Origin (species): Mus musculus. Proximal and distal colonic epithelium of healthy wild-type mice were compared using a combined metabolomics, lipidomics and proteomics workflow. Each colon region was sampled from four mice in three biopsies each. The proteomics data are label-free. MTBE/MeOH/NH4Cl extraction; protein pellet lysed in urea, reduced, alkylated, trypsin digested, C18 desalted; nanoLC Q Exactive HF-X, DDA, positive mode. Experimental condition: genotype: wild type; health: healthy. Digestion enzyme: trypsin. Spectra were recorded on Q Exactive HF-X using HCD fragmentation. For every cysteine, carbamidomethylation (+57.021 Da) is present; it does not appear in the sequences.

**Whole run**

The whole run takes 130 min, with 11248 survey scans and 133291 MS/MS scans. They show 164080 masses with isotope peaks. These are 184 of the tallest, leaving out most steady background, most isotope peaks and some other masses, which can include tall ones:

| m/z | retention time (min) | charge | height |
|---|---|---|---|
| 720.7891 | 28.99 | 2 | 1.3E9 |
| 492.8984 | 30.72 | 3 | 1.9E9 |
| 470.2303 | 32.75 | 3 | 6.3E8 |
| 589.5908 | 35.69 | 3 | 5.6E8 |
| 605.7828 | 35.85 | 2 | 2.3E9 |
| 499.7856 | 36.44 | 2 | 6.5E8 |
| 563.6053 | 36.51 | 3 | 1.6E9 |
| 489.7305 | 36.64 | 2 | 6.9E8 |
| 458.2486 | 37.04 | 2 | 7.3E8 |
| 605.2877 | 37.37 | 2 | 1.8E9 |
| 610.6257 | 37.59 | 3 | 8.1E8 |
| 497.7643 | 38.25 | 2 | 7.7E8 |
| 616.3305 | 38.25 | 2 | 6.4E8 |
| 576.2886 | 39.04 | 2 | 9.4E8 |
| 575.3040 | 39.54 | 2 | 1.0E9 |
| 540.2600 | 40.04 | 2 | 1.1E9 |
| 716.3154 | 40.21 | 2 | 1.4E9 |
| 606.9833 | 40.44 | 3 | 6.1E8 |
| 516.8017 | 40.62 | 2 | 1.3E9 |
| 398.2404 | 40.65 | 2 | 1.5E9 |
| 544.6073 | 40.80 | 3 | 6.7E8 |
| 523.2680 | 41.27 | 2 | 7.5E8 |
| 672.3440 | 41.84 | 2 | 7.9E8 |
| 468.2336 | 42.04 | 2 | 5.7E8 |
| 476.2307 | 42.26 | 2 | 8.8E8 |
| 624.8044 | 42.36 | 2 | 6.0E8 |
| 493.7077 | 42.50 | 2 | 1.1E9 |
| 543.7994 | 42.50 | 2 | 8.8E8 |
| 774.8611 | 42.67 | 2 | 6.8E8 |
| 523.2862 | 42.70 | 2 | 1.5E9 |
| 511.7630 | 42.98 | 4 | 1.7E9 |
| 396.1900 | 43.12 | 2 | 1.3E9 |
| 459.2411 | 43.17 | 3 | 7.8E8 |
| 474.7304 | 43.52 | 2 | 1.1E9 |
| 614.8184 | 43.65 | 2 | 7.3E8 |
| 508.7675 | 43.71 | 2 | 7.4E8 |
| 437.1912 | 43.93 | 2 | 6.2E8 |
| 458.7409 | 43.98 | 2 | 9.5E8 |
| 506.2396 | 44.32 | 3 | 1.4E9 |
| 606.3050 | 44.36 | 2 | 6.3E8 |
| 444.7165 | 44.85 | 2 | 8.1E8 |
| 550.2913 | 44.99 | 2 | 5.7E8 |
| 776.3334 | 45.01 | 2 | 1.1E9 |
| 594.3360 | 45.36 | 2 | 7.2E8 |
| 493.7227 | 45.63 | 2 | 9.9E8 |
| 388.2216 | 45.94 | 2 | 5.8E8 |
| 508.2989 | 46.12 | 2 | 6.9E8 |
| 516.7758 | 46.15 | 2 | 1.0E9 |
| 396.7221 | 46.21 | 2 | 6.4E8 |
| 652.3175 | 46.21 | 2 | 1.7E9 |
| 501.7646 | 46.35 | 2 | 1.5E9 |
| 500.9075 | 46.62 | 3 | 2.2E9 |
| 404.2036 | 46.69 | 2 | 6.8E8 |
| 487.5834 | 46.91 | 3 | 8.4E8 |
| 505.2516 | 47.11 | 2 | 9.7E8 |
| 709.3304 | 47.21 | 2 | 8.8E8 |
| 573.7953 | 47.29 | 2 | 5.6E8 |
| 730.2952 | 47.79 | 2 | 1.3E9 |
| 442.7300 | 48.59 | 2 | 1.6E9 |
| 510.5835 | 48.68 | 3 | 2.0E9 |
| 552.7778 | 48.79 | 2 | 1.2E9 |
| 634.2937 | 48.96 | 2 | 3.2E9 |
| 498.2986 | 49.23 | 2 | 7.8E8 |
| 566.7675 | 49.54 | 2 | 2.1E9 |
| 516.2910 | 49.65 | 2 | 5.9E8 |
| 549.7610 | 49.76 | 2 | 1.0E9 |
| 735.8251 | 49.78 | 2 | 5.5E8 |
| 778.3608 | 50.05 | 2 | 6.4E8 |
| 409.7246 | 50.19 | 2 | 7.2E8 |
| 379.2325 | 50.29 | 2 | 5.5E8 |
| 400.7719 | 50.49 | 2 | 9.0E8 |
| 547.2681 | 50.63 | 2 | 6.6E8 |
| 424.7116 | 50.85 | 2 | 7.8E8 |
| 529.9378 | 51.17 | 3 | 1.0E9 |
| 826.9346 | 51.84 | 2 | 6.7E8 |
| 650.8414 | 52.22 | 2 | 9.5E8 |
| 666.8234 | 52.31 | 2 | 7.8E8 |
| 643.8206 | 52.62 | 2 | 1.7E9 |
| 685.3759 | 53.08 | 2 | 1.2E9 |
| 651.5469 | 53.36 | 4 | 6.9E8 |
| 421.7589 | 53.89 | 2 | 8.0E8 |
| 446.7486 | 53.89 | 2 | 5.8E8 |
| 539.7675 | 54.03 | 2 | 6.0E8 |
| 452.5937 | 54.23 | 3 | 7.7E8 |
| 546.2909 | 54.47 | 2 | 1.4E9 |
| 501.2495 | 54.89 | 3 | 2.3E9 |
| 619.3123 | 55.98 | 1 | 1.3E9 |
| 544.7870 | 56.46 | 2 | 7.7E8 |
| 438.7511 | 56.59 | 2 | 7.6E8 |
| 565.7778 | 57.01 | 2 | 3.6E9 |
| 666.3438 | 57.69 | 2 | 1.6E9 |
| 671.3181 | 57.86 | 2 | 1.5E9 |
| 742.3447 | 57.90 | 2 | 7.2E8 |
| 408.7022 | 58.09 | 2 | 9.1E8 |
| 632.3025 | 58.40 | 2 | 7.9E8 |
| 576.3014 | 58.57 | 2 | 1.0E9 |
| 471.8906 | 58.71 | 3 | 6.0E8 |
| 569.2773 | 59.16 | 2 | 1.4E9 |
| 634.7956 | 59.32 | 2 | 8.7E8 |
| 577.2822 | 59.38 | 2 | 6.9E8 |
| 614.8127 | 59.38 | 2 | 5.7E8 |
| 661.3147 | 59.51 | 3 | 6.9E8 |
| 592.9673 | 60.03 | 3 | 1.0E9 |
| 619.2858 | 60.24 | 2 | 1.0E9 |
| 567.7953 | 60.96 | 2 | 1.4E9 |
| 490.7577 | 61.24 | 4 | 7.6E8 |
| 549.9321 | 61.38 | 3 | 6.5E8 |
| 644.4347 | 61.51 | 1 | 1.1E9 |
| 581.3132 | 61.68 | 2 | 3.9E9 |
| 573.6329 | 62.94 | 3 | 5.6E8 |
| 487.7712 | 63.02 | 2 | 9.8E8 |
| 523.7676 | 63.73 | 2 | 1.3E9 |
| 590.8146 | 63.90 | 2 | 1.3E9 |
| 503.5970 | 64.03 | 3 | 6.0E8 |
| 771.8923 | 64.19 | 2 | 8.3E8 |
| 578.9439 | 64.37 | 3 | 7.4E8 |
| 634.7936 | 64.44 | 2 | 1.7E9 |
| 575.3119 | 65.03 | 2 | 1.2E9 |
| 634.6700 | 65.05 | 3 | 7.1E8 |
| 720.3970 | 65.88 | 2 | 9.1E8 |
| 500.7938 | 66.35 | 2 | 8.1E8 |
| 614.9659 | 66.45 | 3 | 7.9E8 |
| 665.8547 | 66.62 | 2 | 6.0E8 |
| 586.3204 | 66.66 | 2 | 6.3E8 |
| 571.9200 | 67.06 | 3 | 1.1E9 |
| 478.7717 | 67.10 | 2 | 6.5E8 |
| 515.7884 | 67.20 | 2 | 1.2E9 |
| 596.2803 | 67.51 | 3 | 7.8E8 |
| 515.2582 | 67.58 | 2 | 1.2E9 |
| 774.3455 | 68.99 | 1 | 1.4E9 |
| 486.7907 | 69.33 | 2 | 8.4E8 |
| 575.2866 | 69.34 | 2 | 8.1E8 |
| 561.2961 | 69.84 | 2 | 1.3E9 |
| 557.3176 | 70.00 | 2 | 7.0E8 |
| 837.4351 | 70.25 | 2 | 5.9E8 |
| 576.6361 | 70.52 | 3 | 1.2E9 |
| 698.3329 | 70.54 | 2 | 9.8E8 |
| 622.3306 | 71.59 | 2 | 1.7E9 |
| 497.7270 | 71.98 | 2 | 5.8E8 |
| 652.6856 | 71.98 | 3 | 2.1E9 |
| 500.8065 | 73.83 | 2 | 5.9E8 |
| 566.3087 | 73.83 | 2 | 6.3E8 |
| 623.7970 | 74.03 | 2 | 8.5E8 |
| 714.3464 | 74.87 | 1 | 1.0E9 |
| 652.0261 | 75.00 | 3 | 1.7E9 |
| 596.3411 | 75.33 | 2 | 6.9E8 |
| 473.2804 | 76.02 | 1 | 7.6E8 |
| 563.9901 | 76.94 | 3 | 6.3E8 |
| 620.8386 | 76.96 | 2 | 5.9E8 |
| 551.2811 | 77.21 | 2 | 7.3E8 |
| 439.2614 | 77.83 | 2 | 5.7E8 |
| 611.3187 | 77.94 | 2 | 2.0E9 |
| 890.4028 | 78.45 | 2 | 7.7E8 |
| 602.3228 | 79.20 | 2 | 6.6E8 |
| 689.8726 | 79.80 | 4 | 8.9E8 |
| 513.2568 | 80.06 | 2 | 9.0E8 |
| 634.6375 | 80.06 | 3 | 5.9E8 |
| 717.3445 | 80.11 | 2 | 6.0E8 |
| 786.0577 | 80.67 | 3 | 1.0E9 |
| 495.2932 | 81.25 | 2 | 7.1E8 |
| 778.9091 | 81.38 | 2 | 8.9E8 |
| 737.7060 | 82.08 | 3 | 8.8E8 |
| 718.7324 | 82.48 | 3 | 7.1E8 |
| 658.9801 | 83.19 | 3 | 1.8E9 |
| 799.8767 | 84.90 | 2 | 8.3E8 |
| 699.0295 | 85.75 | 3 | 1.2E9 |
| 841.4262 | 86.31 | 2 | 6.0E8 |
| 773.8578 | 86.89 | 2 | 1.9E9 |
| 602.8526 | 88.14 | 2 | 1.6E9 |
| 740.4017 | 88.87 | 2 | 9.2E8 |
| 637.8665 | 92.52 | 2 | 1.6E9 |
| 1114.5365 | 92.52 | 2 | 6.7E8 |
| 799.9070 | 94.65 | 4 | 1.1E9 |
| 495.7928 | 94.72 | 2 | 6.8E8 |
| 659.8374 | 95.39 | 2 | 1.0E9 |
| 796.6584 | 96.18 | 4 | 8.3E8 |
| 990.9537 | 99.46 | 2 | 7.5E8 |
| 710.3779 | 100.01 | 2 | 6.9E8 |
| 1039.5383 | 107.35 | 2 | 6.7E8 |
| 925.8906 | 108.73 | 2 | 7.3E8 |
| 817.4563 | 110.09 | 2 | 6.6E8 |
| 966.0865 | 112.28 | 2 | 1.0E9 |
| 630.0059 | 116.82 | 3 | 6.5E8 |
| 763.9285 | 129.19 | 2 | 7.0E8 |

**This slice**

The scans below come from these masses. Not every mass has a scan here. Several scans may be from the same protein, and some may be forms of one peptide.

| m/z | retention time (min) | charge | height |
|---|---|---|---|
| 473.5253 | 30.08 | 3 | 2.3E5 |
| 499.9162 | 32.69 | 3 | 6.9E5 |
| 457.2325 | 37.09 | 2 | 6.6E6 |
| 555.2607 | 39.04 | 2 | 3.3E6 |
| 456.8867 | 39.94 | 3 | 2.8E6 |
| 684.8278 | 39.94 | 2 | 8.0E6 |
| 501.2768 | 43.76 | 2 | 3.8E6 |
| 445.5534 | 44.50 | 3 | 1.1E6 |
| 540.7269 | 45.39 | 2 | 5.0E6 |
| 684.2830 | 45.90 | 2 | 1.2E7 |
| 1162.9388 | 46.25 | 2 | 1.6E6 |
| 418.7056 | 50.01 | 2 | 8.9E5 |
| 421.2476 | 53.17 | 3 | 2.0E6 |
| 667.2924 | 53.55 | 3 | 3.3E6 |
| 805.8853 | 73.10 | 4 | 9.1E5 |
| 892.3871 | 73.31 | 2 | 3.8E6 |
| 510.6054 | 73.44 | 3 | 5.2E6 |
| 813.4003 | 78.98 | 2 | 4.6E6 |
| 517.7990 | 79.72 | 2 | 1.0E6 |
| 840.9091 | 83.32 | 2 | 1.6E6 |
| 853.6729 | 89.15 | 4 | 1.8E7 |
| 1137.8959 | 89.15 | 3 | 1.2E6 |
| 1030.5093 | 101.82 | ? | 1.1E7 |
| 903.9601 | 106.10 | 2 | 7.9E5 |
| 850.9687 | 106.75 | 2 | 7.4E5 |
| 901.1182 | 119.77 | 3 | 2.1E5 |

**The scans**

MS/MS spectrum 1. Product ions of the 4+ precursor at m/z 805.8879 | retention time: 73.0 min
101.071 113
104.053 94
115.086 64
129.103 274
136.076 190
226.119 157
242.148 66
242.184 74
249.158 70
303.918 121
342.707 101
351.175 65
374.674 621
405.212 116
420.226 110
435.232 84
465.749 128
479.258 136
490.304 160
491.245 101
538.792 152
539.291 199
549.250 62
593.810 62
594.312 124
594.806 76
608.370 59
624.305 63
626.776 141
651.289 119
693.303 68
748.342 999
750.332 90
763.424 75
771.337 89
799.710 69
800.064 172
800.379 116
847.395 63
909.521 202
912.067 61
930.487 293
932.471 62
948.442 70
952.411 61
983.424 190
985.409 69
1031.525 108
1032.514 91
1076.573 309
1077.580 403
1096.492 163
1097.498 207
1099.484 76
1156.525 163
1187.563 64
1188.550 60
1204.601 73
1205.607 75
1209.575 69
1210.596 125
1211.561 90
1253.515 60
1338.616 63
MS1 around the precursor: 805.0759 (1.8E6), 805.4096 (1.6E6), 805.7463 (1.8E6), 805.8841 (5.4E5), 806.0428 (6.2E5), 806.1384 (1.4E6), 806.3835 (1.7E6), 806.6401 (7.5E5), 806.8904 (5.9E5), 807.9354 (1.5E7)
Marked peaks:
651.289 → y6
748.342 → y7
374.674 → y7++
847.395 → y8
948.442 → y9
1156.525 → y20++
771.337 → y20+++
242.184 → b2
490.304 → b4
342.707 → b6++
909.521 → b8
1187.563 → b20++
1099.484 → y19-NH3++
420.226 → PPPQ internal
101.071 → Imm-Q
104.053 → Imm-M
Proposed sequence: LKFTPPPQPQQCMEFDKEATVPCSATGR
Probability: 90%
Source protein: Inactive tyrosine-protein kinase 7 (Ptk7, Q8BKG3)
Looks chimeric with: KGGETSEMYLIQPDTSIKPYR/3 at m/z 805.08, with y3 435.232, y9 1076.573, b10 1096.492, b11 1209.575

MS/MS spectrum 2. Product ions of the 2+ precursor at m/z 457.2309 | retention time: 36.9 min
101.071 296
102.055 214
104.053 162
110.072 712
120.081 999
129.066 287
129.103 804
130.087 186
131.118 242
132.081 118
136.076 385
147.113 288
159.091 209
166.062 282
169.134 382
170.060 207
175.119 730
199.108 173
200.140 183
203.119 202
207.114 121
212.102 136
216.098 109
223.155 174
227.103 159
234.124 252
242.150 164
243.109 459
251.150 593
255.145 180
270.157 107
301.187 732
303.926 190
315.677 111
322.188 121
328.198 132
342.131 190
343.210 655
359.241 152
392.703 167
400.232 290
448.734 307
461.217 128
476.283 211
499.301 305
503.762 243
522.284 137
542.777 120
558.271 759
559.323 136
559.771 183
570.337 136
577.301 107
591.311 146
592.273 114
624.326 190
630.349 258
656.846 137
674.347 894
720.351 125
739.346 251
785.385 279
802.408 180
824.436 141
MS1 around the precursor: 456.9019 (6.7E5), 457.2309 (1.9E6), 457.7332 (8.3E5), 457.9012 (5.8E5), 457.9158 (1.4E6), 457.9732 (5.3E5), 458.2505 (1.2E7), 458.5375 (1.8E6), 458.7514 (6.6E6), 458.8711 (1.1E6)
Marked peaks:
147.113 → y1
301.187 → y3
461.217 → y4
558.271 → y5
129.066 → b2
243.109 → b3
129.103 → y1-H2O
130.087 → y1-NH3
101.071 → a2
Proposed sequence: GANLPCPGK
Probability: 99%
Source protein: Treacle protein (Tcof1, O08784)

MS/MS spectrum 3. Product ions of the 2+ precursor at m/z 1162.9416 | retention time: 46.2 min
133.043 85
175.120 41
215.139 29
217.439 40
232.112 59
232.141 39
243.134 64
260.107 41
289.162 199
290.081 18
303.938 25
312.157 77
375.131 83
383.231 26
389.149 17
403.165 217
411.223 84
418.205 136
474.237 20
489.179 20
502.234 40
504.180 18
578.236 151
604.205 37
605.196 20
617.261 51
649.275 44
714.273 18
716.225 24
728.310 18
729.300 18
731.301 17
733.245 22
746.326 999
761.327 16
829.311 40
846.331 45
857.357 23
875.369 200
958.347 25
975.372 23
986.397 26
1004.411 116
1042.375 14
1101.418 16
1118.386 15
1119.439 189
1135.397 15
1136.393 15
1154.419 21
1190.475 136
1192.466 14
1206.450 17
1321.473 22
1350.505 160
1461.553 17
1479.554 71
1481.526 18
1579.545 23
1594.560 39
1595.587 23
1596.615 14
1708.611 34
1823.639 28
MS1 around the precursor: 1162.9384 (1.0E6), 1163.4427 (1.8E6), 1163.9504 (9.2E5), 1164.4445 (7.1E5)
Marked peaks:
175.120 → y1
232.141 → y2
289.162 → y3
418.205 → y4
578.236 → y5
649.275 → y6
746.326 → y7
875.369 → y8
1004.411 → y9
1119.439 → y10
1190.475 → y11
1350.505 → y12
1479.554 → y13
1708.611 → y15
1823.639 → y16
243.134 → b2
403.165 → b3
502.234 → b4
617.261 → b5
731.301 → b6
846.331 → b7
975.372 → b8
1135.397 → b9
1206.450 → b10
1321.473 → b11
1579.545 → b13
728.310 → y7-H2O
729.300 → y7-NH3
857.357 → y8-H2O
986.397 → y9-H2O
1101.418 → y10-H2O
714.273 → b6-NH3
829.311 → b7-NH3
958.347 → b8-NH3
1118.386 → b9-NH3
215.139 → a2
474.237 → a4
1154.419 → precursor-NH3++
232.112 → CV-CO internal
260.107 → CV internal
290.081 → EC internal
375.131 → CVD internal
389.149 → ECV internal
489.179 → CVDN internal
504.180 → ECVD internal
133.043 → Imm-C(cam)
1136.393 → b9 isotope
Proposed sequence: LECVDNDECADEEPACEGGR
Probability: 99%
Source protein: Latent-transforming growth factor beta-binding protein 4 (Ltbp4, Q8K4G1)

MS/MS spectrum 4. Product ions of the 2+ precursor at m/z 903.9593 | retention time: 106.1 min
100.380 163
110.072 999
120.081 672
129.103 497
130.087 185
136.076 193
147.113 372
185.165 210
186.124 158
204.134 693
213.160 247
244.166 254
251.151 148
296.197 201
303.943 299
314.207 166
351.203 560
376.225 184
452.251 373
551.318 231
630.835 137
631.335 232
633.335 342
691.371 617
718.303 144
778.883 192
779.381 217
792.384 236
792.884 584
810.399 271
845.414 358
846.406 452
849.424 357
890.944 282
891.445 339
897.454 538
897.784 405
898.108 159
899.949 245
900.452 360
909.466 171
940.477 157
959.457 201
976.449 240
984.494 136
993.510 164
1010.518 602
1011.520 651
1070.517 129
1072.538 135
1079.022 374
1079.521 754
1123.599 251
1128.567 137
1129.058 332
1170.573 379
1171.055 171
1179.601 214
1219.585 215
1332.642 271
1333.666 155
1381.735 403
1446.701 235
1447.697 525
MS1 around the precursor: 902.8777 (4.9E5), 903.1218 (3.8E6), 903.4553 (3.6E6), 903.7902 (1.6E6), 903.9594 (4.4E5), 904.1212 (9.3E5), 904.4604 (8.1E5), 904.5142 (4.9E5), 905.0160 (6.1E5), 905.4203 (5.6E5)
Marked peaks:
718.303 → y6
959.457 → y8
1072.538 → y9
1332.642 → y11
213.160 → b2
376.225 → b3
1446.701 → b12
845.414 → y14-H2O++
185.165 → a2
136.076 → Imm-Y
Proposed sequence: VLYVMELLQNQDEGR
Probability: 90%
Source protein: Enhancer of mRNA-decapping protein 4 (Edc4, Q3UJB9)
Looks chimeric with: RFESIPDMLELDHLTVSGDVTFGK/3 at m/z 902.79, with y1 147.113, y2 204.134, y3 351.203, y4 452.251, y5 551.318, b5 633.335, y8 810.399, y9 909.466, y10 1010.518, y11 1123.599

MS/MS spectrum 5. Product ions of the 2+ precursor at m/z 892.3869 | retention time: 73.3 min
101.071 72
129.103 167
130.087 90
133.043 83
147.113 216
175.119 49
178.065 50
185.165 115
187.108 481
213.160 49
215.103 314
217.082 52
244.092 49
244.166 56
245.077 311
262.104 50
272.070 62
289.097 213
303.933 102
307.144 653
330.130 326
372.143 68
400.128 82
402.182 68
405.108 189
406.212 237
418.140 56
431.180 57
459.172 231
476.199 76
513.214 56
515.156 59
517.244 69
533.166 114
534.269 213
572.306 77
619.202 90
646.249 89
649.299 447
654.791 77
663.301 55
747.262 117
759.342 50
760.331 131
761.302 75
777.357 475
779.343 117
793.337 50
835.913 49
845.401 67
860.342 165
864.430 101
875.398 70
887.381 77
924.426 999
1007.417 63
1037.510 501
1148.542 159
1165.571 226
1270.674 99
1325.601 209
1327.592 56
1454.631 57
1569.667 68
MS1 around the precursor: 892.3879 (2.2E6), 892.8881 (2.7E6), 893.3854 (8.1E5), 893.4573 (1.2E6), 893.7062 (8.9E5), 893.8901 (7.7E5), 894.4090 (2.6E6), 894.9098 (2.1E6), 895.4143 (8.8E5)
Marked peaks:
147.113 → y1
307.144 → y2
406.212 → y3
534.269 → y4
649.299 → y5
777.357 → y6
924.426 → y7
1037.510 → y8
1165.571 → y9
1325.601 → y10
663.301 → y10++
1454.631 → y11
1569.667 → y12
215.103 → b2
330.130 → b3
459.172 → b4
619.202 → b5
747.262 → b6
860.342 → b7
1007.417 → b8
129.103 → y1-H2O
130.087 → y1-NH3
517.244 → y4-NH3
759.342 → y6-H2O
760.331 → y6-NH3
1148.542 → y9-NH3
654.791 → y10-NH3++
187.108 → a2
431.180 → a4
217.082 → DE-CO internal
244.092 → QD internal
245.077 → DE internal
289.097 → CQ internal
400.128 → ECQ-H2O internal
402.182 → CQL internal
405.108 → DEC internal
418.140 → ECQ internal
533.166 → DECQ internal
101.071 → Imm-Q
133.043 → Imm-C(cam)
Proposed sequence: DVDECQLFQDQVCK
Probability: 99%
Source protein: Latent-transforming growth factor beta-binding protein 4 (Ltbp4, Q8K4G1)

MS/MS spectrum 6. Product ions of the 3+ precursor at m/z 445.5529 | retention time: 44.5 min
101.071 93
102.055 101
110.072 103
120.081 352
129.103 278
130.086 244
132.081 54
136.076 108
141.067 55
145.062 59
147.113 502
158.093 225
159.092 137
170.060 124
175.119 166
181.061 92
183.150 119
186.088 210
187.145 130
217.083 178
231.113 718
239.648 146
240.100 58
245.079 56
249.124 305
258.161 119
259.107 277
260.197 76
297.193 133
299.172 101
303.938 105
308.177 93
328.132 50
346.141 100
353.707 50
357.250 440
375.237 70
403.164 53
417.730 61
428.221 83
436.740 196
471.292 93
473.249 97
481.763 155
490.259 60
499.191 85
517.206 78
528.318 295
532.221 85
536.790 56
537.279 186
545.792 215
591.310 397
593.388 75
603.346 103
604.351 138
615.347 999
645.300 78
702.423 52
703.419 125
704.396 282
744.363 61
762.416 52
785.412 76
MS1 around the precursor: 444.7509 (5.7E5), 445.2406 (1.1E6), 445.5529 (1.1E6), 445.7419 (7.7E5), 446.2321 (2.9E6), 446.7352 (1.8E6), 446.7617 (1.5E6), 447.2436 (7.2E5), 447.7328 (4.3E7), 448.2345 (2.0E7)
Marked peaks:
175.119 → y1
239.648 → y3++
353.707 → y5++
417.730 → y6++
481.763 → y7++
545.792 → y8++
245.079 → b2
158.093 → y1-NH3
473.249 → y7-NH3++
536.790 → y8-H2O++
537.279 → y8-NH3++
217.083 → a2
101.071 → Imm-Q
102.055 → Imm-E
120.081 → Imm-F
Proposed sequence: DEQQQLDFRR
Probability: 99%
Source protein: Inactive tyrosine-protein kinase 7 (Ptk7, Q8BKG3)
Looks chimeric with: NAITDVTR/2 at m/z 445.24, with b2 186.088, b3 299.172, y3 375.237, y4 490.259, y5 591.310, y6 704.396

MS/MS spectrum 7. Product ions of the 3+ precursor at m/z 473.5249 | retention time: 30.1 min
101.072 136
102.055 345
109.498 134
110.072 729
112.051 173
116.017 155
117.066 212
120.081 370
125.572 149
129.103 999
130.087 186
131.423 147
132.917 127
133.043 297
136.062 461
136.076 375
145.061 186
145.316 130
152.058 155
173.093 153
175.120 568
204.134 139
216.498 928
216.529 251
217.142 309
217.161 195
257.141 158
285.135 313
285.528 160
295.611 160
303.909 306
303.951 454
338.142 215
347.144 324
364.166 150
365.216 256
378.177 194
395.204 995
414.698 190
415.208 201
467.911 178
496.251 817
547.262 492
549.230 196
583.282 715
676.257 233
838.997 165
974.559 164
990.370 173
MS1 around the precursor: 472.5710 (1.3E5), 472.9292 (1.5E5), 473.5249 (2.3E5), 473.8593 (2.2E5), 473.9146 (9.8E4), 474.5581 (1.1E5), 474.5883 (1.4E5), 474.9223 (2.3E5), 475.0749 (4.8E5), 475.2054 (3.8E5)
Marked peaks:
175.120 → y1
395.204 → y3
496.251 → y4
583.282 → y5
990.370 → y8
145.061 → b2
676.257 → b6
378.177 → y3-NH3
117.066 → a2
110.072 → Imm-H
120.081 → Imm-F
133.043 → Imm-C(cam)
136.076 → Imm-Y
Proposed sequence: GSFHCSCSTGYR
Probability: 99%
Source protein: Latent-transforming growth factor beta-binding protein 4 (Ltbp4, Q8K4G1)

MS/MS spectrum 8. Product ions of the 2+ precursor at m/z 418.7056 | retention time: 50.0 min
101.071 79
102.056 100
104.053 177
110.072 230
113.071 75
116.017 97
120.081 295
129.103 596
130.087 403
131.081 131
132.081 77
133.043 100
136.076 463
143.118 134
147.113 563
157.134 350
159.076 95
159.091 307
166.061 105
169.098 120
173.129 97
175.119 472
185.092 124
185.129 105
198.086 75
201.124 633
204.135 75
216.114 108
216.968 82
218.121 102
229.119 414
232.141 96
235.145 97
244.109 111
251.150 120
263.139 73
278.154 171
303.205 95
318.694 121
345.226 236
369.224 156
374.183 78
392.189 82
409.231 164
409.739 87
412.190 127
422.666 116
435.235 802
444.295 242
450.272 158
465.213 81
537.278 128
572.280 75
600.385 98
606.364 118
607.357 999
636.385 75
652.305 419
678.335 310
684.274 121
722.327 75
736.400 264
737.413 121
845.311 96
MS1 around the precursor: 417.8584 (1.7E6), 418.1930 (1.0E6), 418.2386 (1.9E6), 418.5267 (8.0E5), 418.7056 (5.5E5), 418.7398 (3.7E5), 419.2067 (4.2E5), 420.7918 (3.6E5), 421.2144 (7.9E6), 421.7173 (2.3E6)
Marked peaks:
175.119 → y1
435.235 → y3
678.335 → y5
159.076 → b2
198.086 → b3-H2O
131.081 → a2
136.076 → Imm-Y
159.091 → Imm-W
Proposed sequence: GTGWPYR
Probability: 70%
Source protein: Latent-transforming growth factor beta-binding protein 4 (Ltbp4, Q8K4G1), if the peptide is right

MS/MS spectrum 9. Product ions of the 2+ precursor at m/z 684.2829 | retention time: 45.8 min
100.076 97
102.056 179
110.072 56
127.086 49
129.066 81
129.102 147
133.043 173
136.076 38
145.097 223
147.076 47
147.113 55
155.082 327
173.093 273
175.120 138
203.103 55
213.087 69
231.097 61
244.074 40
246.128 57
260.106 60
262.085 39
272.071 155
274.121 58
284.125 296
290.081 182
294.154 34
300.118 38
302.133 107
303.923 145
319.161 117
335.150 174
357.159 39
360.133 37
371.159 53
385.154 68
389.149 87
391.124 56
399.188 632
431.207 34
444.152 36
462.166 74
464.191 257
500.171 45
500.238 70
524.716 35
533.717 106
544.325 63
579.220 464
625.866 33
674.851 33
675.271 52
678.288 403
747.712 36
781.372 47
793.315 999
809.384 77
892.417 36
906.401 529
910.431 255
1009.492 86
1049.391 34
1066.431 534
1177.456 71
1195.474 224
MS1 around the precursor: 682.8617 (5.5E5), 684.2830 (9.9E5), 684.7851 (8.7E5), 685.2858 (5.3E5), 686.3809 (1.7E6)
Marked peaks:
175.120 → y1
335.150 → y2
464.191 → y3
579.220 → y4
678.288 → y5
793.315 → y6
906.401 → y7
1066.431 → y8
533.717 → y8++
1195.474 → y9
173.093 → b2
302.133 → b3
462.166 → b4
524.716 → y8-H2O++
1177.456 → y9-H2O
155.082 → b2-H2O
284.125 → b3-H2O
444.152 → b4-H2O
145.097 → a2
675.271 → precursor-H2O++
203.103 → TE-CO internal
213.087 → TE-H2O internal
231.097 → TE internal
246.128 → CL-CO internal
262.085 → EC-CO internal
272.071 → EC-H2O internal
274.121 → CL internal
290.081 → EC internal
389.149 → CLD internal
102.056 → Imm-E
133.043 → Imm-C(cam)
Proposed sequence: ATECLDVDECR
Probability: 99%
Source protein: Latent-transforming growth factor beta-binding protein 4 (Ltbp4, Q8K4G1)

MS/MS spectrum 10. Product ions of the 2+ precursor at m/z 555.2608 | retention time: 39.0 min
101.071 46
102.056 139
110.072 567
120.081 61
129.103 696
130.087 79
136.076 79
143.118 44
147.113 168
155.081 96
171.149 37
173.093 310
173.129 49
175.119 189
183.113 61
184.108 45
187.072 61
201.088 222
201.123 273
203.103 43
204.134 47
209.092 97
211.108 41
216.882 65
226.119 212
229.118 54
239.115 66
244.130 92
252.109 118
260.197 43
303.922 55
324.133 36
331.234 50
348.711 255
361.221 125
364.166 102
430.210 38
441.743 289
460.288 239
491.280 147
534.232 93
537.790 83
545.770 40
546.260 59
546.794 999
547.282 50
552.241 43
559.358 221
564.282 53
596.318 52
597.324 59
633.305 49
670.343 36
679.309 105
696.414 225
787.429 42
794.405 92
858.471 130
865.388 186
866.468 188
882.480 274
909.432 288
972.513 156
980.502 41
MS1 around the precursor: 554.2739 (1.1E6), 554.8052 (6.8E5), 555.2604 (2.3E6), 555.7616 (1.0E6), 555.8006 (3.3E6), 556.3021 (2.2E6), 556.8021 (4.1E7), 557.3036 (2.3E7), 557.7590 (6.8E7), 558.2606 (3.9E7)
Marked peaks:
147.113 → y1
260.197 → y2
331.234 → y3
794.405 → y7
909.432 → y8
201.088 → b2
129.103 → y1-H2O
130.087 → y1-NH3
173.093 → a2
102.056 → Imm-E
136.076 → Imm-Y
Proposed sequence: AEDGENYAIK
Probability: 95%
Source protein: Tubulin-specific chaperone A (Tbca, P48428)
Looks chimeric with: EVGEHVVSVR/2 at m/z 555.80, with y1 175.119, b2 229.118, y3 361.221, y4 460.288, b5 552.241, y5 559.358, y6 696.414, y8 882.480

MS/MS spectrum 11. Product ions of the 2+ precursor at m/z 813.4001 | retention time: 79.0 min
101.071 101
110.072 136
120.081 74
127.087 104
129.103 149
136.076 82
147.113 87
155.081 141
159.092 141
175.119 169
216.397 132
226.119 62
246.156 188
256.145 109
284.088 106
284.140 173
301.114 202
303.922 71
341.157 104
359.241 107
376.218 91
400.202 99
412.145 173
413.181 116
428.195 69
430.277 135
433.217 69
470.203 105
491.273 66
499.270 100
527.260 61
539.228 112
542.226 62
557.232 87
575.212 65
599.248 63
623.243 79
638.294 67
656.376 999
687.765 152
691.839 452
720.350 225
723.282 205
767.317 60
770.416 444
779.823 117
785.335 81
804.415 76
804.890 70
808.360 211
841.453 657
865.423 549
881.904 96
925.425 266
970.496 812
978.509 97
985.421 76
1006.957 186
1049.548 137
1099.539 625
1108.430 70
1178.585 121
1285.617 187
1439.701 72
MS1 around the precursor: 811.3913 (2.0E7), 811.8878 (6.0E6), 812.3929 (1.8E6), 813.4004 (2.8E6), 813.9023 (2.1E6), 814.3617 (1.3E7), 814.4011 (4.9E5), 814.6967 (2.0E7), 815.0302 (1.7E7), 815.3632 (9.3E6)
Marked peaks:
175.119 → y1
246.156 → y2
359.241 → y3
430.277 → y4
656.376 → y6
770.416 → y7
841.453 → y8
970.496 → y9
1099.539 → y10
1285.617 → y11
691.839 → y12++
1439.701 → y13
720.350 → y13++
527.260 → b5
226.119 → b3-H2O
638.294 → b6-H2O
499.270 → a5
804.890 → precursor-NH3++
127.087 → GP-CO internal
155.081 → GP internal
256.145 → PW-CO internal
284.140 → PW internal
413.181 → PWE internal
428.195 → SGPW internal
470.203 → GPWE internal
542.226 → PWEE internal
159.092 → Imm-W
Proposed sequence: VSGPWEEANPEALAR
Probability: 99%
Source protein: Latent-transforming growth factor beta-binding protein 4 (Ltbp4, Q8K4G1)
Looks chimeric with: QGDQYSCMVGHEALPMNFTQK/3 at m/z 814.36, with y1 147.113, b3 301.114, y3 376.218, y7 865.423, y8 978.509, y9 1049.548, y10 1178.585

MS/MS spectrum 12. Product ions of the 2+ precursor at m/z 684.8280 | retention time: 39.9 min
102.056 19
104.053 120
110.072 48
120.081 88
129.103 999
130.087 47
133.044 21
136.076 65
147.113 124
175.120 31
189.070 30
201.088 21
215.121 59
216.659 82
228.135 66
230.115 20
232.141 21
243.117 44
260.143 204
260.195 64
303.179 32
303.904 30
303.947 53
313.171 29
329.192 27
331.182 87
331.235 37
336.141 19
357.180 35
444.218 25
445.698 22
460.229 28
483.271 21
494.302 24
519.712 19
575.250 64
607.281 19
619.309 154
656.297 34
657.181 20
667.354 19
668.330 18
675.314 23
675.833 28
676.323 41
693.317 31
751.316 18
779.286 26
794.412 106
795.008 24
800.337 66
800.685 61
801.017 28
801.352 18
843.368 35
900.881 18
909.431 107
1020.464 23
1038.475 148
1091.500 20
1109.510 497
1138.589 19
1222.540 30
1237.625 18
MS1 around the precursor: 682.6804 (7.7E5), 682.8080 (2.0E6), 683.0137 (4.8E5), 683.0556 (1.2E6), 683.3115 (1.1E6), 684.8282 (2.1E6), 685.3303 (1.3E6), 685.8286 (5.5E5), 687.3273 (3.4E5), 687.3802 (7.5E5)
Relative to scan 10, this peptide measures about 259.13 Da heavier. Recurring here: that scan's y1, y2, y3, y7 and y8. Moved by the same mass: that scan's b2 to 460.229 (b4 here).
Marked peaks:
147.113 → y1
260.195 → y2
331.235 → y3
494.302 → y4
794.412 → y7
909.431 → y8
1038.475 → y9
1109.510 → y10
1237.625 → y11
619.309 → y11++
260.143 → b2
331.182 → b3
460.229 → b4
575.250 → b5
519.712 → b9++
1222.540 → b11
129.103 → y1-H2O
130.087 → y1-NH3
1020.464 → y9-H2O
1091.500 → y10-H2O
243.117 → b2-NH3
313.171 → b3-H2O
675.833 → precursor-H2O++
676.323 → precursor-NH3++
201.088 → AE internal
102.056 → Imm-E
104.053 → Imm-M
136.076 → Imm-Y
Proposed sequence: MKAEDGENYAIK
Probability: 99%
Source protein: Tubulin-specific chaperone A (Tbca, P48428)

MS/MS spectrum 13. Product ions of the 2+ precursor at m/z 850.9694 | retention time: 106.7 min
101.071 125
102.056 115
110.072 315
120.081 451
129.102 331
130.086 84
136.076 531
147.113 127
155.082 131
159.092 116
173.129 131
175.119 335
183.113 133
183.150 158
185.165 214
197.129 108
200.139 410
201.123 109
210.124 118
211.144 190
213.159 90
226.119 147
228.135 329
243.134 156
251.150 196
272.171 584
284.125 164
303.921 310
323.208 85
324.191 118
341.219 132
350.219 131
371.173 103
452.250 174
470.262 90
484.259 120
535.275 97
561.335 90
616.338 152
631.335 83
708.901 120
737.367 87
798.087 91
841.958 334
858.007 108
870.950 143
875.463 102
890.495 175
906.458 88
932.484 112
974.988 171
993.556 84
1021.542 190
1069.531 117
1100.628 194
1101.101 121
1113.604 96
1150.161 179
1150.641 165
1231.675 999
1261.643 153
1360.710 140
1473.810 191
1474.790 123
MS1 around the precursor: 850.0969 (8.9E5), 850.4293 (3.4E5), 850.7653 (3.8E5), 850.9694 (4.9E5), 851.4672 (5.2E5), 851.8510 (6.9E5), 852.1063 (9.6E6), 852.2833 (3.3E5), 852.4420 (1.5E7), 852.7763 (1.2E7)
Marked peaks:
175.119 → y1
561.335 → y5
890.495 → y8
1021.542 → y9
1231.675 → y11
616.338 → y11++
1360.710 → y12
1473.810 → y13
228.135 → b2
341.219 → b3
470.262 → b4
210.124 → b2-H2O
323.208 → b3-H2O
324.191 → b3-NH3
452.250 → b4-H2O
993.556 → b9-H2O
101.071 → a1
200.139 → a2
841.958 → precursor-H2O++
102.056 → Imm-E
Proposed sequence: QVLEPLMSLEVTVSR
Probability: 99%
Source protein: Ribosome-releasing factor 2, mitochondrial (Gfm2, Q8R2Q4)

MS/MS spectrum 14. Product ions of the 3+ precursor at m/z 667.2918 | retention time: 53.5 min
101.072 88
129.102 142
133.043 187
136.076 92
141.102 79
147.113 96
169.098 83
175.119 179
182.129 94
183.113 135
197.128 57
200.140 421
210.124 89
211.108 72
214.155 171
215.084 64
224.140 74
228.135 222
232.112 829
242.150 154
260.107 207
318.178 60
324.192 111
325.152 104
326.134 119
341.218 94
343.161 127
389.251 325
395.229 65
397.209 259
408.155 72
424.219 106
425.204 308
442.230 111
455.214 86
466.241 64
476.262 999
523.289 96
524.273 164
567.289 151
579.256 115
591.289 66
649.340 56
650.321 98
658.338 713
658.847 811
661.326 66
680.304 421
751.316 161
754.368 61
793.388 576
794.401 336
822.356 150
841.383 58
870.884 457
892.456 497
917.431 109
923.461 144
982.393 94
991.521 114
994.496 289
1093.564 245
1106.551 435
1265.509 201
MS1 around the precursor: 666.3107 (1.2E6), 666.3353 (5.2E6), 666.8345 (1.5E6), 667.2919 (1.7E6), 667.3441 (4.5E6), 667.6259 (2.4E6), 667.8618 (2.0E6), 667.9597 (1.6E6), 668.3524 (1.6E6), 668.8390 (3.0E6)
Marked peaks:
175.119 → y1
476.262 → y4
591.289 → y5
751.316 → y6
822.356 → y7
982.393 → y8
870.884 → y15++
260.107 → b2
754.368 → b7
917.431 → b8
133.043 → a1
232.112 → a2
136.076 → Imm-Y
Proposed sequence: CVPRPSGYTCACDPGFR
Probability: 99%
Source protein: Latent-transforming growth factor beta-binding protein 4 (Ltbp4, Q8K4G1)
Looks chimeric with: QVDVVITCTGNK/2 at m/z 667.34, with y1 147.113, b2 228.135, y3 318.178, b3 343.161, b4 442.230, y5 579.256, y6 680.304, y7 793.388, y8 892.456, y9 991.521, y10 1106.551

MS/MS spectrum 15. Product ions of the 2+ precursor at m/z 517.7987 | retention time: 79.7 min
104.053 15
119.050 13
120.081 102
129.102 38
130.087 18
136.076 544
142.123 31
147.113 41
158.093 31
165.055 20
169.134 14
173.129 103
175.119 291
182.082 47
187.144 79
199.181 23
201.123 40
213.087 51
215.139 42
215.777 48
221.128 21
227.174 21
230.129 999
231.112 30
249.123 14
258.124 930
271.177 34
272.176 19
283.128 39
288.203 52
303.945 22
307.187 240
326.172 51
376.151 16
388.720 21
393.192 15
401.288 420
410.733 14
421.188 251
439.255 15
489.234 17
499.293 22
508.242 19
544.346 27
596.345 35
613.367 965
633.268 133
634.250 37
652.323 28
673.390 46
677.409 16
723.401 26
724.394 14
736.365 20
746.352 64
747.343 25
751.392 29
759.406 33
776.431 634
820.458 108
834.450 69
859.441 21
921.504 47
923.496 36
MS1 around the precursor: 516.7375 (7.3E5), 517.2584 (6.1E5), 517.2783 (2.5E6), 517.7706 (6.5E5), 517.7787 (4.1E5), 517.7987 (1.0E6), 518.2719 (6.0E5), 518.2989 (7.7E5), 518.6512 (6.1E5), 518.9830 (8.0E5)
Marked peaks:
147.113 → y1
544.346 → y5
673.390 → y6
820.458 → y7
410.733 → y7++
921.504 → y8
215.139 → b2
129.102 → y1-H2O
130.087 → y1-NH3
187.144 → a2
120.081 → Imm-F
Proposed sequence: LTFENGLLK
Probability: 90%
Source protein: Cation-independent mannose-6-phosphate receptor (Igf2r, Q07113)

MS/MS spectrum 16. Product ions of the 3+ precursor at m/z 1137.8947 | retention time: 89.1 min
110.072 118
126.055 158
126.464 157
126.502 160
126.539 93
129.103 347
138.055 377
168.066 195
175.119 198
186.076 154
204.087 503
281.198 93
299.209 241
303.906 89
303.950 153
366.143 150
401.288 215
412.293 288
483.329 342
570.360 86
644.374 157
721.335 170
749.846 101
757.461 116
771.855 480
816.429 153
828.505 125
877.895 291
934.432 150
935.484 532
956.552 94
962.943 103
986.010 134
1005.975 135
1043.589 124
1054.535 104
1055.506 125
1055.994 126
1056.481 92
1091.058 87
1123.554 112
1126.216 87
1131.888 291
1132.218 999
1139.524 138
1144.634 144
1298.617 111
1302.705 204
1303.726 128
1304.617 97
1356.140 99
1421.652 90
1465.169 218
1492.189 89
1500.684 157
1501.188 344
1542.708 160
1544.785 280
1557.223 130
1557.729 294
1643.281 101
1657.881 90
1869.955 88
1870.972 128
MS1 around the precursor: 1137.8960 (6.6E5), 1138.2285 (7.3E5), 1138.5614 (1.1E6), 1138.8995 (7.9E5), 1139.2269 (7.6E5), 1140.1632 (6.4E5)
Marked peaks:
175.119 → y1
401.288 → y3
644.374 → y5
757.461 → y6
828.505 → y7
956.552 → y8
1043.589 → y9
1144.634 → y10
1302.705 → y12
1544.785 → y15
1657.881 → y16
1869.955 → y18
935.484 → y18++
986.010 → y19++
1054.535 → y20++
1298.617 → y24++
1356.140 → y25++
1421.652 → y26++
1465.169 → y27++
1500.684 → y28++
1557.223 → y29++
299.209 → b3
412.293 → b4
483.329 → b5
570.360 → b6
816.429 → b8
1304.617 → b12
721.335 → b13++
1542.708 → b14
771.855 → b14++
877.895 → b16++
934.432 → b17++
962.943 → b18++
1055.506 → b20++
1492.189 → y28-NH3++
281.198 → b3-H2O
1131.888 → precursor-H2O+++
1132.218 → precursor-NH3+++
110.072 → Imm-H
1501.188 → y28++ isotope
1557.729 → y29++ isotope
1870.972 → y18 isotope
Proposed sequence: KAVLASMDNENMHTPDIGGQGTTSQAIQDIIR
Probability: 99%
Source protein: Isocitrate dehydrogenase [NAD] subunit gamma 1, mitochondrial (Idh3g, P70404)

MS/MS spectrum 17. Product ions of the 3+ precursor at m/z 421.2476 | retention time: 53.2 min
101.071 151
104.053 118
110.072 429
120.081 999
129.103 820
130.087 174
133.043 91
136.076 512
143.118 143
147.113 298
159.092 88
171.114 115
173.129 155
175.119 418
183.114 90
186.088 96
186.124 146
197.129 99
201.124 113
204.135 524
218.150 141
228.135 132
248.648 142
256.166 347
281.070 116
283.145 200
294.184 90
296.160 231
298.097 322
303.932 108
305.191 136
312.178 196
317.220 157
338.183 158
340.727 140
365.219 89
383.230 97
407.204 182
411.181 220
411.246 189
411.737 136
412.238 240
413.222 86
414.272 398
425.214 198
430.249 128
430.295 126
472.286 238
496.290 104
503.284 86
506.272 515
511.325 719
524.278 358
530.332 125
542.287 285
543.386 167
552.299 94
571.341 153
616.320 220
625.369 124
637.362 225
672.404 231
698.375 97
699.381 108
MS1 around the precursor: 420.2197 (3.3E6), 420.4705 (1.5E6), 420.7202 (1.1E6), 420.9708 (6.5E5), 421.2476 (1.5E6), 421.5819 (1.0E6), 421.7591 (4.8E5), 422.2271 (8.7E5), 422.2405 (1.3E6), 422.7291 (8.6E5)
Marked peaks:
147.113 → y1
218.150 → y2
317.220 → y3
414.272 → y4
511.325 → y5
256.166 → y5++
625.369 → y6
201.124 → b2
338.183 → b3
425.214 → b4
524.278 → b5
637.362 → b6
129.103 → y1-H2O
130.087 → y1-NH3
183.114 → b2-H2O
407.204 → b4-H2O
506.272 → b5-H2O
173.129 → a2
496.290 → a5
294.184 → PPV internal
365.219 → PPVA internal
110.072 → Imm-H
Proposed sequence: SLHSVINPPVAK
Probability: 99%
Source protein: Ribosome-releasing factor 2, mitochondrial (Gfm2, Q8R2Q4)

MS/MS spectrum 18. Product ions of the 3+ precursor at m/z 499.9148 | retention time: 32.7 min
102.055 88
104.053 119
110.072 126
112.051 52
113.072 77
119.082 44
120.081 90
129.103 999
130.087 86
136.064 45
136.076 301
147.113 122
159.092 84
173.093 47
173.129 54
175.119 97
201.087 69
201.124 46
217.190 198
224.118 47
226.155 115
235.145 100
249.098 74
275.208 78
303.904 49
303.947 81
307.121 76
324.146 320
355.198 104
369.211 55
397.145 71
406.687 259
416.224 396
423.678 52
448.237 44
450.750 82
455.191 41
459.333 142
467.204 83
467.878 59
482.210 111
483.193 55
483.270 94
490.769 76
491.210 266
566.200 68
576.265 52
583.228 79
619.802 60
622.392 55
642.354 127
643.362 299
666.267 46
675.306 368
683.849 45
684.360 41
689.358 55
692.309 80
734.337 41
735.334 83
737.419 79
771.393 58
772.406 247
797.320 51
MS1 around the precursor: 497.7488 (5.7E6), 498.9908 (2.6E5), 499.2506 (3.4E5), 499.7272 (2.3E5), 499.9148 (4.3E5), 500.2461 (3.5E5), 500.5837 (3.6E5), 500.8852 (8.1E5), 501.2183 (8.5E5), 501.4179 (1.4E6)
Marked peaks:
147.113 → y1
275.208 → y2
459.333 → y4
622.392 → y5
737.419 → y6
369.211 → y6++
619.802 → y11++
683.849 → y12++
129.103 → y1-H2O
130.087 → y1-NH3
102.055 → Imm-E
104.053 → Imm-M
136.076 → Imm-Y
Proposed sequence: MKAEDGEN[Deamidated]YAIKK
Probability: 90%
Source protein: Tubulin-specific chaperone A (Tbca, P48428)

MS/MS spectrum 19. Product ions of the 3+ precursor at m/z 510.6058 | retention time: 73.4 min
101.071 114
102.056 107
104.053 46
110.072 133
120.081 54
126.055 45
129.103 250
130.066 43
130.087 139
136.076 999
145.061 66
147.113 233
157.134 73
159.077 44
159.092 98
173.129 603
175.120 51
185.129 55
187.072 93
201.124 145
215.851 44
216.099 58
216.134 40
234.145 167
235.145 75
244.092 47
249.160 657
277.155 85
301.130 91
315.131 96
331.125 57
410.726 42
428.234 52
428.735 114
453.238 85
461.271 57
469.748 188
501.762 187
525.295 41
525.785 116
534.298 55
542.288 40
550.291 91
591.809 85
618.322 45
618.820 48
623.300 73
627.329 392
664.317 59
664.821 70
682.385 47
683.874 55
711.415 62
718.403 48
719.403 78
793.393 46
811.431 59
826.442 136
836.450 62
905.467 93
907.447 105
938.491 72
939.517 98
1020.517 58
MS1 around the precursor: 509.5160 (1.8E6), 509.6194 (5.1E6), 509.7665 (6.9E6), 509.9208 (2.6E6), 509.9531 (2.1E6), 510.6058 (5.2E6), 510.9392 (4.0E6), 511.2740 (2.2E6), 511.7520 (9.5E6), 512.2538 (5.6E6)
Marked peaks:
147.113 → y1
234.145 → y2
461.271 → y4
711.415 → y6
826.442 → y7
534.298 → y9++
591.809 → y10++
627.329 → y11++
683.874 → y12++
277.155 → b2
129.103 → y1-H2O
130.087 → y1-NH3
216.134 → y2-H2O
525.295 → y9-H2O++
525.785 → y9-NH3++
618.322 → y11-H2O++
618.820 → y11-NH3++
249.160 → a2
157.134 → IA-CO internal
159.077 → AD-CO internal
173.129 → IS-CO internal
185.129 → IA internal
187.072 → AD internal
201.124 → IS internal
216.099 → DQ-CO internal
244.092 → DQ internal
315.131 → ADQ internal
101.071 → Imm-Q
110.072 → Imm-H
136.076 → Imm-Y
Proposed sequence: YIADQLDHLNISK
Probability: 99%
Source protein: Large ribosomal subunit protein mL63 (Mrpl57, Q9CQF8)

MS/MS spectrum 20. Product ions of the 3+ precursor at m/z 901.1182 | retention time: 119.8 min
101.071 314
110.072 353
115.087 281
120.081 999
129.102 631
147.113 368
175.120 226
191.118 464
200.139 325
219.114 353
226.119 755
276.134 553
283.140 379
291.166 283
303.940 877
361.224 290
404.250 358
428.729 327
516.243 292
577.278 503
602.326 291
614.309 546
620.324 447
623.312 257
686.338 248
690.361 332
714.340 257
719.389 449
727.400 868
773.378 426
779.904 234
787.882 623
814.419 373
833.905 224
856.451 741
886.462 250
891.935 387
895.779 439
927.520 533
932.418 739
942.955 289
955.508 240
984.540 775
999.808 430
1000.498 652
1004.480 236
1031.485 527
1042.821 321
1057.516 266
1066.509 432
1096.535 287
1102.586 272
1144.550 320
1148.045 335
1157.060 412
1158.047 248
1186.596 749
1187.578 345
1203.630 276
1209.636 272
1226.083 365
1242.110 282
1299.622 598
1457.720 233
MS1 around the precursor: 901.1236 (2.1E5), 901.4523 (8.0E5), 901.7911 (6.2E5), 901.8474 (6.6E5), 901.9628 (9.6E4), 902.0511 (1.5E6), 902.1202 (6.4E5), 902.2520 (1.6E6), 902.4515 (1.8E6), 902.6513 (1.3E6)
Marked peaks:
175.120 → y1
577.278 → y5
690.361 → y6
1004.480 → y9
1157.060 → y20++
1242.110 → y22++
219.114 → b2
276.134 → b3
614.309 → b11++
727.400 → b13++
1457.720 → y13-NH3
1148.045 → y20-H2O++
191.118 → a2
101.071 → Imm-Q
110.072 → Imm-H
120.081 → Imm-F
Proposed sequence: FAGLSLMQLHELLEDDAQLGDMVR
Probability: 90%
Source protein: Vacuolar protein sorting-associated protein 37B (Vps37b, Q8R0J7)

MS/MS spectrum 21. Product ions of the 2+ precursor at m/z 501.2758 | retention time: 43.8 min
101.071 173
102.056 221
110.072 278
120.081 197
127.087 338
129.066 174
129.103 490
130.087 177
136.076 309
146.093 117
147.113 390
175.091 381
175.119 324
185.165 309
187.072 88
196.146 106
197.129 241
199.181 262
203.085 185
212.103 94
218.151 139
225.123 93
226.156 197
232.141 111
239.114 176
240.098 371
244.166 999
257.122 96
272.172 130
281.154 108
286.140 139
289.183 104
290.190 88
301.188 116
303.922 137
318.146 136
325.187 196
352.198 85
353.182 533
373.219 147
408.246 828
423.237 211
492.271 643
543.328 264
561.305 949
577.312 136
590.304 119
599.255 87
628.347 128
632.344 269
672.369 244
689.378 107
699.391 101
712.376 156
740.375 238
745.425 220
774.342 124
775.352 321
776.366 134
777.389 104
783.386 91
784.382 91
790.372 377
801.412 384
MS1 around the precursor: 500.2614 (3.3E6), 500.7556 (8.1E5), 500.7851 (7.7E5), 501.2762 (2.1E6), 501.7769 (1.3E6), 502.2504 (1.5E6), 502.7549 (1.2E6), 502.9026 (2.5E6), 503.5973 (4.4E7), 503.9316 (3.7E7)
Marked peaks:
147.113 → y1
244.166 → y2
561.305 → y5
281.154 → y5++
632.344 → y6
745.425 → y7
373.219 → y7++
257.122 → b2
129.103 → y1-H2O
130.087 → y1-NH3
226.156 → y2-H2O
239.114 → b2-H2O
240.098 → b2-NH3
352.198 → b3-H2O
353.182 → b3-NH3
423.237 → b4-H2O
577.312 → b6-H2O
740.375 → b7-H2O
101.071 → a1
492.271 → precursor-H2O++
318.146 → PGY internal
136.076 → Imm-Y
Proposed sequence: QQLAPGYPK
Probability: 99%
Source protein: Treacle protein (Tcof1, O08784)

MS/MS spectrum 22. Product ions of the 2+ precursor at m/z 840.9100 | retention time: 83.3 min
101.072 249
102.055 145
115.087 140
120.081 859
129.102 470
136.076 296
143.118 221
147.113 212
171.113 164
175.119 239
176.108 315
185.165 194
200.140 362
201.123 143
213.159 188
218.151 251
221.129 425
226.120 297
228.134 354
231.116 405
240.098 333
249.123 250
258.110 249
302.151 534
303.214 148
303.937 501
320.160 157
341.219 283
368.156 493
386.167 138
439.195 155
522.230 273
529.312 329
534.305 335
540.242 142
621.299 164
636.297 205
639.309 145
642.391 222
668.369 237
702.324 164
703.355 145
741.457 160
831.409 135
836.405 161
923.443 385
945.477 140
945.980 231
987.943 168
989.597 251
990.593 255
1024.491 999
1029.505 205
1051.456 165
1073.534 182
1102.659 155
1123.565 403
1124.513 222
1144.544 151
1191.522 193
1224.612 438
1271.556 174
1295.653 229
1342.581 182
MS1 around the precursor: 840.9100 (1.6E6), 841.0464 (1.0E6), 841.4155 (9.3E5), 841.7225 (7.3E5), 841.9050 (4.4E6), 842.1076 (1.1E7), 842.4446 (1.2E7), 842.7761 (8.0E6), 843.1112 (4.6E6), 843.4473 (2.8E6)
Marked peaks:
175.119 → y1
636.297 → y5
836.405 → y7
923.443 → y8
1024.491 → y9
1123.565 → y10
1224.612 → y11
1295.653 → y12
258.110 → b2
386.167 → b3
703.355 → y13-H2O++
240.098 → b2-H2O
368.156 → b3-H2O
439.195 → b4-H2O
540.242 → b5-H2O
639.309 → b6-H2O
102.055 → a1
101.072 → Imm-Q
Proposed sequence: EQQATVTSSIMQAMR
Probability: 99%
Source protein: Enhancer of mRNA-decapping protein 4 (Edc4, Q3UJB9)

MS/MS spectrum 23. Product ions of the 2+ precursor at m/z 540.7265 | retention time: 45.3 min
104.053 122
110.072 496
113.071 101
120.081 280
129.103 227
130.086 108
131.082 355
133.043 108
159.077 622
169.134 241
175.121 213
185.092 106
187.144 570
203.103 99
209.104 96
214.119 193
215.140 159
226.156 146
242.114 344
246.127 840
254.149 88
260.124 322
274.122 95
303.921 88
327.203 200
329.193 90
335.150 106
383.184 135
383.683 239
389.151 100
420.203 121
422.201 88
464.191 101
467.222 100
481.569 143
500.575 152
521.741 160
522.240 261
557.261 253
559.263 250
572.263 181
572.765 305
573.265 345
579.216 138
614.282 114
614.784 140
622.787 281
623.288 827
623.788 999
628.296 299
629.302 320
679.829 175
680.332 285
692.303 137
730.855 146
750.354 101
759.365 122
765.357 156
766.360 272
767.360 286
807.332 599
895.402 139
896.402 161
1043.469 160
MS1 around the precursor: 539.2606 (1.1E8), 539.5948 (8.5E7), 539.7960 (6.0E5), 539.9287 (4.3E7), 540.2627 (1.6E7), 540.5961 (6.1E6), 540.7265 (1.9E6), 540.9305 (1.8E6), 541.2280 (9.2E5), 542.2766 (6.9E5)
Marked peaks:
175.121 → y1
335.150 → y2
464.191 → y3
579.216 → y4
692.303 → y5
807.332 → y6
274.122 → b2
389.151 → b3
133.043 → a1
246.127 → a2
Proposed sequence: CIDIDECR
Probability: 50%
Competing matches: CLDIDECR, probability 50%
Source protein: Latent-transforming growth factor beta-binding protein 4 (Ltbp4, Q8K4G1) (or a close relative)
Looks chimeric with: TGTITTFEHAHNMR/3 at m/z 539.26, with b2 159.077, b3 260.124, y3 420.203, y4 557.261, y5 628.296, y6 765.357

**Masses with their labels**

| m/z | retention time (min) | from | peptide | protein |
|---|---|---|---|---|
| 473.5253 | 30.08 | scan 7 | GSFHCSCSTGYR | Ltbp4 |
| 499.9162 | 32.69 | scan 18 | MKAEDGEN[Deamidated]YAIKK | Tbca |
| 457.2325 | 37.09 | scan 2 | GANLPCPGK | Tcof1 |
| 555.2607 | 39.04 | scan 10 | AEDGENYAIK | Tbca |
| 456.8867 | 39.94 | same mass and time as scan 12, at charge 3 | MKAEDGENYAIK | Tbca |
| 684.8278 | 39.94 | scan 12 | MKAEDGENYAIK | Tbca |
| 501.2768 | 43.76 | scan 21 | QQLAPGYPK | Tcof1 |
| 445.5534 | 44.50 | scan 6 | DEQQQLDFRR | Ptk7 |
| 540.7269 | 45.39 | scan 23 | CIDIDECR (I or L uncertain) | Ltbp4 (or a close relative) |
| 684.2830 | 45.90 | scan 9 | ATECLDVDECR | Ltbp4 |
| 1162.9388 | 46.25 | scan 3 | LECVDNDECADEEPACEGGR | Ltbp4 |
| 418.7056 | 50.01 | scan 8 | GTGWPYR (uncertain) | Ltbp4, if the peptide is right |
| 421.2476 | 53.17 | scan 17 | SLHSVINPPVAK | Gfm2 |
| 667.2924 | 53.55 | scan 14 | CVPRPSGYTCACDPGFR | Ltbp4 |
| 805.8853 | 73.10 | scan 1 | LKFTPPPQPQQCMEFDKEATVPCSATGR | Ptk7 |
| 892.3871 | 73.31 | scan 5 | DVDECQLFQDQVCK | Ltbp4 |
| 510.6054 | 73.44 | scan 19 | YIADQLDHLNISK | Mrpl57 |
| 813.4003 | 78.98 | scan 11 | VSGPWEEANPEALAR | Ltbp4 |
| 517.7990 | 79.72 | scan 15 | LTFENGLLK | Igf2r |
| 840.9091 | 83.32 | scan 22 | EQQATVTSSIMQAMR | Edc4 |
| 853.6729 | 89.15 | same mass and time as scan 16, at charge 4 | KAVLASMDNENMHTPDIGGQGTTSQAIQDIIR | Idh3g |
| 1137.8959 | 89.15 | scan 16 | KAVLASMDNENMHTPDIGGQGTTSQAIQDIIR | Idh3g |
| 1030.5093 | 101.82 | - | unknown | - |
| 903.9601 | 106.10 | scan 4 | VLYVMELLQNQDEGR | Edc4 |
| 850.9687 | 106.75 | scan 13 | QVLEPLMSLEVTVSR | Gfm2 |
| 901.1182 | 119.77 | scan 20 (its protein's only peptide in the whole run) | FAGLSLMQLHELLEDDAQLGDMVR | Vps37b (rests on one peptide) |

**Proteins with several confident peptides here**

- Scans 1 and 6: 2 peptides of Inactive tyrosine-protein kinase 7 (Ptk7, Q8BKG3). These scans cover residues 494-521 and 828-837 of its 1062 residues.
- Scans 2 and 21: 2 peptides of Treacle protein (Tcof1, O08784). These scans cover residues 460-468 and 977-985 of its 1320 residues.
- Scans 3, 5, 7, 9, 11, 14 and 23: 7 peptides of Latent-transforming growth factor beta-binding protein 4 (Ltbp4, Q8K4G1). These scans cover residues 239-253, 604-620, 628-635, 667-677, 898-909, 1295-1308 and 1334-1353 of its 1666 residues. 1 of the peptides could also come from a close relative. Scan 8 may belong here too.
- Scans 4 and 22: 2 peptides of Enhancer of mRNA-decapping protein 4 (Edc4, Q3UJB9). These scans cover residues 430-444 and 1238-1252 of its 1406 residues.
- Scans 10, 12 and 18: 3 peptides of Tubulin-specific chaperone A (Tbca, P48428). These scans cover residues 40-52 of its 108 residues.
- Scans 13 and 17: 2 peptides of Ribosome-releasing factor 2, mitochondrial (Gfm2, Q8R2Q4). These scans cover residues 58-69 and 681-695 of its 779 residues.